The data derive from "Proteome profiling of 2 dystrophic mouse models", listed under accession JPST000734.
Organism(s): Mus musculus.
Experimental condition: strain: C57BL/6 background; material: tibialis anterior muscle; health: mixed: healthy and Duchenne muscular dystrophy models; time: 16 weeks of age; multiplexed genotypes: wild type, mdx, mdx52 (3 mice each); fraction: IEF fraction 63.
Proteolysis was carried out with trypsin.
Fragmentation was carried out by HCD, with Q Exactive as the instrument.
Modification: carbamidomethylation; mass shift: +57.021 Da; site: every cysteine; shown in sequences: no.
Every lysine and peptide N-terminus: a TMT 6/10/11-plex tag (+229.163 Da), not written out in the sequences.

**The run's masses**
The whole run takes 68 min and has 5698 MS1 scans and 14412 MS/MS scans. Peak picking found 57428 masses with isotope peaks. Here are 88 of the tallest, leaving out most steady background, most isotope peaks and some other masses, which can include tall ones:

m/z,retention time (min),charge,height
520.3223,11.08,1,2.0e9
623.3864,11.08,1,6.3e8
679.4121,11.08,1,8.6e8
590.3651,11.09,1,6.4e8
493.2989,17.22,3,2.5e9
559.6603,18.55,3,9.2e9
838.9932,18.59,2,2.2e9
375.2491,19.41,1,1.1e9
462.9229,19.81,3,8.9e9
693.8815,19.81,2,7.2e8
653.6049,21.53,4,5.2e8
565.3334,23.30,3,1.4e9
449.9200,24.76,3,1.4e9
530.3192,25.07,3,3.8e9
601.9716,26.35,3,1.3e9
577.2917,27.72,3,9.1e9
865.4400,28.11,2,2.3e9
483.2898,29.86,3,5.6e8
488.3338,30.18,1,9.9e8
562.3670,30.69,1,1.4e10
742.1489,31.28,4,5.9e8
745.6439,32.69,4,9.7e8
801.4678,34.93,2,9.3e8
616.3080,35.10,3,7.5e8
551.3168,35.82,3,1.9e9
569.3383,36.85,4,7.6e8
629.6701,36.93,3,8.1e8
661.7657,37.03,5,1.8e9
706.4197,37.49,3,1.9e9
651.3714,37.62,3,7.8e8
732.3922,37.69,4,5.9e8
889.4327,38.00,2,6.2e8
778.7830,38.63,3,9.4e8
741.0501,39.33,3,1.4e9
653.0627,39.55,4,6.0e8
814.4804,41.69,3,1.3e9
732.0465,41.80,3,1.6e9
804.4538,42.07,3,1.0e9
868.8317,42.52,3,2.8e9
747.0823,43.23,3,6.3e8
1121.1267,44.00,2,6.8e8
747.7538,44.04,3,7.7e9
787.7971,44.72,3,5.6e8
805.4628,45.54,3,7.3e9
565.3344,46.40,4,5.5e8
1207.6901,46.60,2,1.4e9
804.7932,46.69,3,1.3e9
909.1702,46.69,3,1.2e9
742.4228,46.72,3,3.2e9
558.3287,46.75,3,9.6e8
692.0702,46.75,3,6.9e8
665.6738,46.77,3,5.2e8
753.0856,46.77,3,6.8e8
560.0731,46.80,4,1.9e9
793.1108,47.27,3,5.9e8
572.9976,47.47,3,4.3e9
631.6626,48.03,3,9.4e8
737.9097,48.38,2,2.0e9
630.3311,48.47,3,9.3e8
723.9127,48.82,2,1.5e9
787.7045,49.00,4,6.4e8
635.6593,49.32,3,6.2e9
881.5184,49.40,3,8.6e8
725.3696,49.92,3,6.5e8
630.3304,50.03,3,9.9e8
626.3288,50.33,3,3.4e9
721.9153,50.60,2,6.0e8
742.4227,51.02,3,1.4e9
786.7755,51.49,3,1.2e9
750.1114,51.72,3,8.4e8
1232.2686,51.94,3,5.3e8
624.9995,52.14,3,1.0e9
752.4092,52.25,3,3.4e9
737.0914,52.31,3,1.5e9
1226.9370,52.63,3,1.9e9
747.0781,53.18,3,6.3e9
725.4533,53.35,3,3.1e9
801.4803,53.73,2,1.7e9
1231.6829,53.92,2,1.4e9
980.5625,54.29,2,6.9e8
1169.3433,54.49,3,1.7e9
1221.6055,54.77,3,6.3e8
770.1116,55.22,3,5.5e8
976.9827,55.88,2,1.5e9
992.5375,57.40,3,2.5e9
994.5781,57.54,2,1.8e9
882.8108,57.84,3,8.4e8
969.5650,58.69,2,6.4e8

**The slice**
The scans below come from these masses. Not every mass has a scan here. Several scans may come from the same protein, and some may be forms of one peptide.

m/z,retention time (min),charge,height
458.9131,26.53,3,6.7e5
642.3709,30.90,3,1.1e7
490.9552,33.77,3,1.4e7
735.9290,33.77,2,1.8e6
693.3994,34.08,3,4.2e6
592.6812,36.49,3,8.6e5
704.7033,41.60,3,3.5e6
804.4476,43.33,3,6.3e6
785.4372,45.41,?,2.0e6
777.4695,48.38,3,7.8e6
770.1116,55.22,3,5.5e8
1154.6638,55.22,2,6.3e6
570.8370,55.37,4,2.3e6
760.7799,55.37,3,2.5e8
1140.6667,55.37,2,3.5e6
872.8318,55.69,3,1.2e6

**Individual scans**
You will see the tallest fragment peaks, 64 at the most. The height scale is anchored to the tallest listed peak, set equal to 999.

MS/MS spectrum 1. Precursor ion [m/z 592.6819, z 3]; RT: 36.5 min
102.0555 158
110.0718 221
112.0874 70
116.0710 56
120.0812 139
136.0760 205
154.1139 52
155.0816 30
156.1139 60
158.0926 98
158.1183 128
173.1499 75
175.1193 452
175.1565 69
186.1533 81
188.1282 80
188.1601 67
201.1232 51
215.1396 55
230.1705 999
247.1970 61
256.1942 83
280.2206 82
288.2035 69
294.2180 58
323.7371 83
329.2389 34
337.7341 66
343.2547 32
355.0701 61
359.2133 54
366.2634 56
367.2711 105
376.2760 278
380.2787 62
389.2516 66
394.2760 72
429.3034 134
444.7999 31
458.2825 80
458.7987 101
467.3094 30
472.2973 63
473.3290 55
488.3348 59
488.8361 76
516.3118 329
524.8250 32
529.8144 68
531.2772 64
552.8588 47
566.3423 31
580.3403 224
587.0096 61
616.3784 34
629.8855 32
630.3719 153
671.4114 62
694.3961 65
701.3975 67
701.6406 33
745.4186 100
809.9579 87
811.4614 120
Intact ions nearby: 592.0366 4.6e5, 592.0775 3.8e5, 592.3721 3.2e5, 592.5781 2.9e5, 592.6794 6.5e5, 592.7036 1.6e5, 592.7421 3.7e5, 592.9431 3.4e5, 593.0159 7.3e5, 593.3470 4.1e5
Match: KSLEDQVETLR - 99%
Source protein: Glucosidase 2 subunit beta (Prkcsh, O08795)
Identified fragments:
cleaved tag 230.1705
y1 175.1193
b5²⁺ 516.3118
b6²⁺ 580.3403
immonium E 102.0555
b4²⁺ 458.7987
y6 745.4186
y1-NH3 158.0926
b3²⁺ 394.2760
immonium R-NH3 112.0874
y2 288.2035
y3 389.2516
b2²⁺ 337.7341
b8²⁺ 694.3961
precursor-NH3³⁺ 587.0096
b1²⁺ 294.2180

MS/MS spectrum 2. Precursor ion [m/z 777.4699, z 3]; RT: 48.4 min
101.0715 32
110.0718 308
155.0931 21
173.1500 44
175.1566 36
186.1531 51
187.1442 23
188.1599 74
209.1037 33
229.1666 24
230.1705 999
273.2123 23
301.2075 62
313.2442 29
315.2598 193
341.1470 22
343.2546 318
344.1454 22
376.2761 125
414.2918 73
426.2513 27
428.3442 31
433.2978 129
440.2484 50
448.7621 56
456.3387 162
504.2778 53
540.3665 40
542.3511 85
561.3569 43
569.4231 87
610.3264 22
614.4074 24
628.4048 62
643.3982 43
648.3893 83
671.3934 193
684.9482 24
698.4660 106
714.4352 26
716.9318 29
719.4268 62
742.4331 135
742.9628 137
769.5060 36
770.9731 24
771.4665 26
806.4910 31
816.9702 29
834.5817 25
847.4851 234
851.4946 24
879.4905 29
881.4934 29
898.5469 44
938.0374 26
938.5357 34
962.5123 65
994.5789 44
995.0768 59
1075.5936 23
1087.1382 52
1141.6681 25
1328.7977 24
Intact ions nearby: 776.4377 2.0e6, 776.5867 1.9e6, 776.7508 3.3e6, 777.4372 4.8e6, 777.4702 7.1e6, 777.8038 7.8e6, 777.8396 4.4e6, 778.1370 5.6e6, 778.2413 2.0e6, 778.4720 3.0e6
Match: IILEAEKIDGAASQGK - 99%
Source protein: GTP-binding protein Rheb (Rheb, Q921J2)
Identified fragments:
cleaved tag 230.1705
b1 343.2546
y7 847.4851
a1 315.2598
b2 456.3387
y2 433.2978
y1 376.2761
b4 698.4660
b3 569.4231
y4 648.3893
y8 962.5123
y5 719.4268
b7²⁺ 628.4048
y15²⁺+i 995.0768
b6 898.5469
y15²⁺ 994.5789
y3 561.3569
internal KIDG 643.3982
b5 769.5060
y14²⁺+i 938.5357
immonium Q 101.0715
b11²⁺ 806.4910
a2 428.3442
y12²⁺ 816.9702
y10²⁺ 716.9318
y13²⁺ 881.4934
precursor-H2O³⁺ 771.4665
y14²⁺ 938.0374
b8²⁺ 684.9482
b10²⁺ 770.9731
y9 1075.5936

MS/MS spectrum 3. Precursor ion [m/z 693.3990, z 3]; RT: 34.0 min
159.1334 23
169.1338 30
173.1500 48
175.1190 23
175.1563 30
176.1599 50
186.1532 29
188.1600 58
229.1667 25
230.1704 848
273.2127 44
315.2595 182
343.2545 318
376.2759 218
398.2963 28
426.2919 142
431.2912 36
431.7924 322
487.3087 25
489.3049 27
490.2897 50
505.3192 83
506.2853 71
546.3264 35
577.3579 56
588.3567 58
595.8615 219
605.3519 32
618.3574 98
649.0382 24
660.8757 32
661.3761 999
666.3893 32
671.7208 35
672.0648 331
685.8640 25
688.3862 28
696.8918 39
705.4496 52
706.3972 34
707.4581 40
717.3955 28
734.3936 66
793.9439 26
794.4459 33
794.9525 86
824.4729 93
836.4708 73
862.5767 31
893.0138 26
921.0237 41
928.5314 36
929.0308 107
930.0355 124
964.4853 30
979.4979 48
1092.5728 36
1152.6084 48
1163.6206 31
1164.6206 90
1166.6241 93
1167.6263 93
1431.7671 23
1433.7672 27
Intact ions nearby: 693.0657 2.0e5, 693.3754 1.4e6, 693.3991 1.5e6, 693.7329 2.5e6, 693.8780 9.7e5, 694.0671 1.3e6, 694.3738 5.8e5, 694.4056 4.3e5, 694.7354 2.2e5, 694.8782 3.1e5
Match: LM(+15.99)PVSDVNDKEK - 99%
Source protein: Amidophosphoribosyltransferase (Ppat, Q8CIH9)
Identified fragments:
cleaved tag 230.1704
precursor-CH4SO³⁺ 672.0648
y3²⁺ 431.7924
b1 343.2545
y6²⁺ 595.8615
y1 376.2759
a1 315.2595
b2-CH4SO 426.2919
b6-CH4SO 824.4729
y10²⁺ 794.9525
y2 505.3192
b2 490.2897
b9-CH4SO 1152.6084
y8²⁺ 696.8918
y5²⁺ 546.3264
y3 862.5767
y4²⁺ 489.3049
y2-H2O 487.3087

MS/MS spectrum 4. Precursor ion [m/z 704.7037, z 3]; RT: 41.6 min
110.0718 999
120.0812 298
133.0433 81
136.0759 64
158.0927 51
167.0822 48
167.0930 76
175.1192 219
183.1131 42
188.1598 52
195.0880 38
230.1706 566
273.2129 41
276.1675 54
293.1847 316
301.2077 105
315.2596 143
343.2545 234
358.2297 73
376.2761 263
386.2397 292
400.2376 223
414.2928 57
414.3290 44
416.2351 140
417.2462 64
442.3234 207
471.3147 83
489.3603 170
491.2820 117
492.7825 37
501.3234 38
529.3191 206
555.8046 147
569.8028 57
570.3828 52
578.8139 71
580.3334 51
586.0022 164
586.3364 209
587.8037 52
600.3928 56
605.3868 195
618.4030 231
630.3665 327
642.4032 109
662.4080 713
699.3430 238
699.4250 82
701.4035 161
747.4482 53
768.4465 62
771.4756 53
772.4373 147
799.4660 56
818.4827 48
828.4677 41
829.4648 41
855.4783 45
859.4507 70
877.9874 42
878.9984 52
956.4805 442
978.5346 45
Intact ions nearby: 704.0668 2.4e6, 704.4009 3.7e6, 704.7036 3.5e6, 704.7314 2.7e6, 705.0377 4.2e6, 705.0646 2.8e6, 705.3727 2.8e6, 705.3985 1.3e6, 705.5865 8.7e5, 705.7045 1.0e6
Match: none found

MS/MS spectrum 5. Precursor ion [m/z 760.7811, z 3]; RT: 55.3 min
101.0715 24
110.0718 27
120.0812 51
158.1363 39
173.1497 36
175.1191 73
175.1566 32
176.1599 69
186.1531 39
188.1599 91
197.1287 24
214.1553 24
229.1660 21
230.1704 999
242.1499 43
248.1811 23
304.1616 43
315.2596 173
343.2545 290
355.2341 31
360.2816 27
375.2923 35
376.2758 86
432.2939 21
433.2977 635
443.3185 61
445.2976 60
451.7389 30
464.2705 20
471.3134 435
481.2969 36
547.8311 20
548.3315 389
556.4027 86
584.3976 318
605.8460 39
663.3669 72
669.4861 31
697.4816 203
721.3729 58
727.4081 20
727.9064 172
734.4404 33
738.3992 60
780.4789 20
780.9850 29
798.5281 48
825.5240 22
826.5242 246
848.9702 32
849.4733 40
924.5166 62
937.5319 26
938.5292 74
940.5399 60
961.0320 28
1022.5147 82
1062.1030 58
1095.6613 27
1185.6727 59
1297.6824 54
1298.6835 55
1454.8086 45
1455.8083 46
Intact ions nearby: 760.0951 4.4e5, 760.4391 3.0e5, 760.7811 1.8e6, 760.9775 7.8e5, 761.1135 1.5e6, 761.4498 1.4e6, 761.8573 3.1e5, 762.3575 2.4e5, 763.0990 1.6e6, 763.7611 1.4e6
Match: LQLLEPFDKW(+3.99)DGK - 85%
Source protein: Aconitate hydratase, mitochondrial (Aco2, Q99KI0)
Identified fragments:
cleaved tag 230.1704
y2 433.2977
b2 471.3134
b3 584.3976
b1 343.2545
b5 826.5242
b4 697.4816
a1 315.2596
y8²⁺ 727.9064
a3 556.4027
y1 376.2758
internal PFDKW(+3.99)D 1022.5147
internal DKW(+3.99) 663.3669
b11²⁺ 924.5166
a2 443.3185
y4 738.3992
b8 1185.6727
y4-NH3 721.3729
immonium F 120.0812
a5 798.5281
y8+i 1455.8083
y8 1454.8086
internal QL 242.1499
y10²⁺+i 849.4733
y6²⁺ 605.8460
y10²⁺ 848.9702
a4 669.4861
internal QLL 355.2341
y12-NH3²⁺ 961.0320
y5 1095.6613
immonium Q 101.0715
internal QL-CO 214.1553

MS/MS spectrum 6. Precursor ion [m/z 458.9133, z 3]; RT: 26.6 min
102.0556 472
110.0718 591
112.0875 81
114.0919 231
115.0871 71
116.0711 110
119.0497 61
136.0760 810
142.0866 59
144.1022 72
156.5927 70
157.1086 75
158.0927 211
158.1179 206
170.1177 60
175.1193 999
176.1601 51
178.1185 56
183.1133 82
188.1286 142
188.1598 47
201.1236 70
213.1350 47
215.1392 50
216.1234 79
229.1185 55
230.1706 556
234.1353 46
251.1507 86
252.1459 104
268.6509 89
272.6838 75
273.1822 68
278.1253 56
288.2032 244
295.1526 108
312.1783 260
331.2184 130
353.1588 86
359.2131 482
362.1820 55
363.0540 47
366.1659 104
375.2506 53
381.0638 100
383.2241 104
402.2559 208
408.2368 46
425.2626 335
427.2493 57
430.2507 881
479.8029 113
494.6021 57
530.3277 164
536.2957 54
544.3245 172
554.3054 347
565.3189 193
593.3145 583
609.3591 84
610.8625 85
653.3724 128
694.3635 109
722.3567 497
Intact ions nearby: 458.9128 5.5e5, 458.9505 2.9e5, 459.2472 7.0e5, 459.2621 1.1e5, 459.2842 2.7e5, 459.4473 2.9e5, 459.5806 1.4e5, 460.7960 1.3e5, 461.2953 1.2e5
Match: EAYEVEIHR - 99%
Source protein: Protein O-linked-mannose beta-1,2-N-acetylglucosaminyltransferase 1 (Pomgnt1, Q91X88)
Identified fragments:
y1 175.1193
b2 430.2507
immonium Y 136.0760
immonium H 110.0718
b3 593.3145
cleaved tag 230.1706
b4 722.3567
b1 359.2131
immonium E 102.0556
y4 554.3054
y3 425.2626
y2 312.1783
y1-NH3 158.0927
a2 402.2559
a3 565.3189
a1 331.2184
y5 653.3724
a4 694.3635
y2-NH3 295.1526
y4-H2O²⁺ 268.6509
internal IH 251.1507
immonium R-NH3 112.0875
y1-H2O 157.1086
internal EV-CO 201.1236
y2²⁺ 156.5927
internal EV 229.1185
y4-H2O 536.2957
y3²⁺ 213.1350
y3-NH3 408.2368

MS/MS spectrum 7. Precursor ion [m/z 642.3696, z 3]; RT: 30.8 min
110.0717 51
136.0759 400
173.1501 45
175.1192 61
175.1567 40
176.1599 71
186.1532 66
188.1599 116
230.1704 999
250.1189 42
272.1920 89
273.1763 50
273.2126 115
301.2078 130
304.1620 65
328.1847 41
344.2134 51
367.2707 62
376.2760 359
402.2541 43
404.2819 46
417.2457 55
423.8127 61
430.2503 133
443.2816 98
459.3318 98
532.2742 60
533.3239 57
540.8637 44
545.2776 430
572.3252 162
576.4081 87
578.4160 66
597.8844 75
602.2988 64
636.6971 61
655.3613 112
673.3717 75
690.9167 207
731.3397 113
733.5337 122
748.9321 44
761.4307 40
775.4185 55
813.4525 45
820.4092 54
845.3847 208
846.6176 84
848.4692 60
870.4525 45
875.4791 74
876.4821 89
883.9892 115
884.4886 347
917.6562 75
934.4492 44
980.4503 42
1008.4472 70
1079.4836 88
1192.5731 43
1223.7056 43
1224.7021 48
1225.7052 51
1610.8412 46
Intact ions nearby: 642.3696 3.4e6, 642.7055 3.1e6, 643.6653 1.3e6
Match: AEDGENYAIKK - 99%
Source protein: Tubulin-specific chaperone A (Tbca, P48428)
Identified fragments:
cleaved tag 230.1704
b3 545.2776
immonium Y 136.0759
y1 376.2760
b6 845.3847
y8²⁺ 690.9167
b2 430.2503
b1 301.2078
y2 733.5337
a1 273.2126
b5 731.3397
y4²⁺ 459.3318
b8 1079.4836
y3 846.6176
y4 917.6562
y6²⁺ 597.8844
b7 1008.4472
b4 602.2988
y2²⁺ 367.2707
precursor-NH3³⁺ 636.6971
y3²⁺ 423.8127
b10²⁺ 775.4185
y5²⁺ 540.8637
a2 402.2541
b9 1192.5731
a7 980.4503

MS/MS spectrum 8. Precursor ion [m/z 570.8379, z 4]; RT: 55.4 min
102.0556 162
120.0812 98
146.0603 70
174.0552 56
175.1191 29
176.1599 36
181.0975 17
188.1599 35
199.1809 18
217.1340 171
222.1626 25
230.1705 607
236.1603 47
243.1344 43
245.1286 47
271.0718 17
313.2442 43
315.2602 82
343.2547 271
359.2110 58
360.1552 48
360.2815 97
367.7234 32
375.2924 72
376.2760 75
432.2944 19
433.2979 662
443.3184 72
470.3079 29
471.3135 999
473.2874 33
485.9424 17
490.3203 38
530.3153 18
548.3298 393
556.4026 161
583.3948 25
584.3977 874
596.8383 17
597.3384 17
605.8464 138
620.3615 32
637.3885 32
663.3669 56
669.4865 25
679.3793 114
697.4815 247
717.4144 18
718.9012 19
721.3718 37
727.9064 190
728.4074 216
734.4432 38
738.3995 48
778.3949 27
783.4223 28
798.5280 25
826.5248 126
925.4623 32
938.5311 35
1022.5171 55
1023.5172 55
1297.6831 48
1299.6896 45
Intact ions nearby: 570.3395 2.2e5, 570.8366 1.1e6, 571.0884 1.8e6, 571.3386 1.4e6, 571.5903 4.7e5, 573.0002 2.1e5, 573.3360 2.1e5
The same neutral mass as scan 5, in a different charge state and at about the same time. The peaks in common include that scan's b3, b4, b5, y1, y2, y4, y6²⁺ and y8²⁺.
Match: LQLLEPFDKW(+3.99)DGK - 90%
Source protein: Aconitate hydratase, mitochondrial (Aco2, Q99KI0)
Identified fragments:
b2 471.3135
b3 584.3977
y2 433.2979
cleaved tag 230.1705
y3 548.3298
b1 343.2547
b4 697.4815
y8²⁺+i 728.4074
y8²⁺ 727.9064
internal PF-CO 217.1340
immonium E 102.0556
a3 556.4026
y6²⁺ 605.8464
b5 826.5248
y7²⁺ 679.3793
immonium F 120.0812
a1 315.2602
y1 376.2760
a2 443.3184
internal DKW(+3.99) 663.3669
internal PFDKW(+3.99)D+i 1023.5172
internal PFDKW(+3.99)D 1022.5171
internal PFD 360.1552
y4 738.3995
internal PF 245.1286
internal LE 243.1344
y4-NH3 721.3718
internal FDK 620.3615
y9-H2O²⁺ 783.4223
internal DKW(+3.99)D 778.3949
a5 798.5280
a4 669.4865
y8-H2O²⁺ 718.9012
y3-H2O 530.3153
internal PFDK 717.4144
y6-NH3²⁺ 597.3384
y6-H2O²⁺ 596.8383

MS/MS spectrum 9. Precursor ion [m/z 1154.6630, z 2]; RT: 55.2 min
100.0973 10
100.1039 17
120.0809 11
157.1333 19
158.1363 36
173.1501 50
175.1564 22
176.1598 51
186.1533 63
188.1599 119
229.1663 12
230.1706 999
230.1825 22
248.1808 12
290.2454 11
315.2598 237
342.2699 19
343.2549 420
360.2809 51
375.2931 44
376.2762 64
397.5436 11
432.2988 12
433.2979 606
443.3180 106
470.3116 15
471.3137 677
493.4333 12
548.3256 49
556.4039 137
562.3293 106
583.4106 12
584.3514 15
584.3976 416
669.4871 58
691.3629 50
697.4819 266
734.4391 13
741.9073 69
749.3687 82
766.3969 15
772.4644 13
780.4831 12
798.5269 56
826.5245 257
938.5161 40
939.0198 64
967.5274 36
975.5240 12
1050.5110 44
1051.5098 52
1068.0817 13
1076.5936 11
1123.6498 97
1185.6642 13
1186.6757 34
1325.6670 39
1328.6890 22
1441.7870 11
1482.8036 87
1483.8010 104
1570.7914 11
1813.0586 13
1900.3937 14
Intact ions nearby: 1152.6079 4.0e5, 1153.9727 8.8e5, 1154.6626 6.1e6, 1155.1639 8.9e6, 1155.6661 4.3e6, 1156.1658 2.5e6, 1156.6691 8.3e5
Compared with scan 8, the neutral mass is about 27.99 Da heavier. The peaks in common include scan 8's b1, b2, b3, b4, b5, y1, y2 and y3. Shifted by that mass, divided by the ion's charge: that scan's y4 to 766.3969, y8²⁺ to 741.9073.
Match: LQLLEPFDKW(+31.99)DGK - 90%
Source protein: Aconitate hydratase, mitochondrial (Aco2, Q99KI0)
Identified fragments:
cleaved tag 230.1706
b2 471.3137
y2 433.2979
b1 343.2549
b3 584.3976
b4 697.4819
b5 826.5245
a1 315.2598
a3 556.4039
a2 443.3180
y8+i 1483.8010
y5 1123.6498
y8 1482.8036
y4-NH3 749.3687
y8²⁺ 741.9073
y1 376.2762
b11²⁺+i 939.0198
a4 669.4871
a5 798.5269
internal PFDKW(+31.99)D+i 1051.5098
internal DKW(+31.99) 691.3629
y3 548.3256
internal PFDKW(+31.99)D 1050.5110
b11²⁺ 938.5161
y4 766.3969
b8 1185.6642
immonium F 120.0809

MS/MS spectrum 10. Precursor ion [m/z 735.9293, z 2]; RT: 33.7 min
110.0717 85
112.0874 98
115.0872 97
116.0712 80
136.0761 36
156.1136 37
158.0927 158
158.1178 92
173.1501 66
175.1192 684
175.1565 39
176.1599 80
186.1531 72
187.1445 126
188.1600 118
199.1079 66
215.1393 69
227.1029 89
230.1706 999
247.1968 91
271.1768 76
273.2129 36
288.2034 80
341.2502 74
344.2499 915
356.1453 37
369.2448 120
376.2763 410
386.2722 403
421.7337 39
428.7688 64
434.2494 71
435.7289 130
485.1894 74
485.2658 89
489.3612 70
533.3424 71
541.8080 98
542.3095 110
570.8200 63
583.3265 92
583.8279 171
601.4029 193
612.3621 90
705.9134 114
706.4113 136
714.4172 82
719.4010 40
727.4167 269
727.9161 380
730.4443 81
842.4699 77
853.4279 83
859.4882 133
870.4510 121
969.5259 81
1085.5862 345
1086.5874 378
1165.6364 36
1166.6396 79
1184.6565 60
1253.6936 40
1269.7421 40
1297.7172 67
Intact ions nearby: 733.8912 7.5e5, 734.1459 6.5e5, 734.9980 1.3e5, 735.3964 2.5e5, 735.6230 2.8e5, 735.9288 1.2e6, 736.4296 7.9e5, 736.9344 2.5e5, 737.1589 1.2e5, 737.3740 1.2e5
Match: RPEEEVLTLR - 99%
Source protein: Eukaryotic translation initiation factor 5B (Eif5b, Q05D44)
Identified fragments:
cleaved tag 230.1706
y1 175.1192
b1 386.2722
precursor-NH3²⁺+i 727.9161
y9+i 1086.5874
y9 1085.5862
precursor-NH3²⁺ 727.4167
y5 601.4029
y1-NH3 158.0927
y7 859.4882
b5²⁺ 435.7289
b5 870.4510
b7²⁺+i 542.3095
immonium R-NH3 112.0874
b7²⁺ 541.8080
b8-H2O²⁺ 583.3265
b3 612.3621
b6²⁺ 485.2658
b5-NH3 853.4279
b6 969.5259
y6 730.4443
y2 288.2034
b8-NH3 1166.6396
y7-NH3 842.4699
y2-NH3 271.1768
internal PEEE 485.1894
y7-NH3²⁺ 421.7337
internal PEE 356.1453
b8-H2O 1165.6364

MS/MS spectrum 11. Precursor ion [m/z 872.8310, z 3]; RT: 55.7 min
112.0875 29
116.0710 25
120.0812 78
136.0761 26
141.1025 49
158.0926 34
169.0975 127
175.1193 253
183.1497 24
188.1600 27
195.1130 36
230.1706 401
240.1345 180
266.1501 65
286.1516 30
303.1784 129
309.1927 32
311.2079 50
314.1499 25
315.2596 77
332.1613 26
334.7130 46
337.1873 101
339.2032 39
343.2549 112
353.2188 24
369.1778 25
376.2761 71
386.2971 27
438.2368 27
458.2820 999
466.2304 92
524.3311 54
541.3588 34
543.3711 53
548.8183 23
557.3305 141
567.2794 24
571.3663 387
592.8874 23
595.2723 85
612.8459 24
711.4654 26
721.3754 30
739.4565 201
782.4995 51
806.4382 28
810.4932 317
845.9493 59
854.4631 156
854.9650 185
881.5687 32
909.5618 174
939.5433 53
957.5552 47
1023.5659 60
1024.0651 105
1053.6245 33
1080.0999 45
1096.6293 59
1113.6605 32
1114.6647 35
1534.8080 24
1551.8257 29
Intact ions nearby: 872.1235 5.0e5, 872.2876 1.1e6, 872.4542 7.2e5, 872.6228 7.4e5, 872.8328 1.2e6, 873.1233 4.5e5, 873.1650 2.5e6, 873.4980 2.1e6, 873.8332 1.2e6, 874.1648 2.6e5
Match: LDIPAAVPPAAEEPSFLQPLRR - 90%
Source protein: Inactive rhomboid protein 1 (Rhbdf1, Q6PIX5)
Identified fragments:
b2 458.2820
cleaved tag 230.1706
b3 571.3663
b6 810.4932
y1 175.1193
b5 739.4565
y15²⁺+i 854.9650
internal PAA 240.1345
b7 909.5618
y15²⁺ 854.4631
y9²⁺ 557.3305
internal PA 169.0975
b1 343.2549
y19²⁺+i 1024.0651
internal PPAA 337.1873
internal PPAAE 466.2304
internal PPAAEE 595.2723
immonium F 120.0812
a1 315.2596
internal PPA 266.1501
y19²⁺ 1023.5659
y15-NH3²⁺ 845.9493
y9-NH3 1096.6293
y4-NH3 524.3311
a3 543.3711
y6 782.4995
internal PA-CO 141.1025
y20²⁺ 1080.0999
internal LQP 339.2032
internal PP 195.1130
y9+i 1114.6647
y4 541.3588
y1-NH3 158.0926
y9 1113.6605
a7 881.5687
immonium R-NH3 112.0875
a5 711.4654
internal PSF 332.1613
internal PSF-H2O 314.1499
internal PAAE 369.1778
internal IPAA 353.2188
y10-H2O²⁺ 612.8459
y9-NH3²⁺ 548.8183

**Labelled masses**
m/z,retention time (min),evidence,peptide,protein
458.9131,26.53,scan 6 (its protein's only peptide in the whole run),EAYEVEIHR,Pomgnt1 (rests on one peptide)
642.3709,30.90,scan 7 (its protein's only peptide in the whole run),AEDGENYAIKK,Tbca (rests on one peptide)
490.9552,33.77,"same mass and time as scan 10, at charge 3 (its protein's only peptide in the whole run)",RPEEEVLTLR,Eif5b (rests on one peptide)
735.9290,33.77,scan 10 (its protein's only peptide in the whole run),RPEEEVLTLR,Eif5b (rests on one peptide)
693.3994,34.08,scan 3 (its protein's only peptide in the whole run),LM(+15.99)PVSDVNDKEK,Ppat (rests on one peptide)
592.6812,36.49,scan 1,KSLEDQVETLR,Prkcsh
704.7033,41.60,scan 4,not assigned,-
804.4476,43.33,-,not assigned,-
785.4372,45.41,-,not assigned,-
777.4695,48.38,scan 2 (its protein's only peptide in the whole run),IILEAEKIDGAASQGK,Rheb (rests on one peptide)
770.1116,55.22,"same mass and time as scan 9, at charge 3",LQLLEPFDKW(+31.99)DGK,Aco2
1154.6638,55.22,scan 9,LQLLEPFDKW(+31.99)DGK,Aco2
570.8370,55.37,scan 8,LQLLEPFDKW(+3.99)DGK,Aco2
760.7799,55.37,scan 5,LQLLEPFDKW(+3.99)DGK,Aco2
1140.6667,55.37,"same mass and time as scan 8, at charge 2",LQLLEPFDKW(+3.99)DGK,Aco2
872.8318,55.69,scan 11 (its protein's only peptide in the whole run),LDIPAAVPPAAEEPSFLQPLRR,Rhbdf1 (rests on one peptide)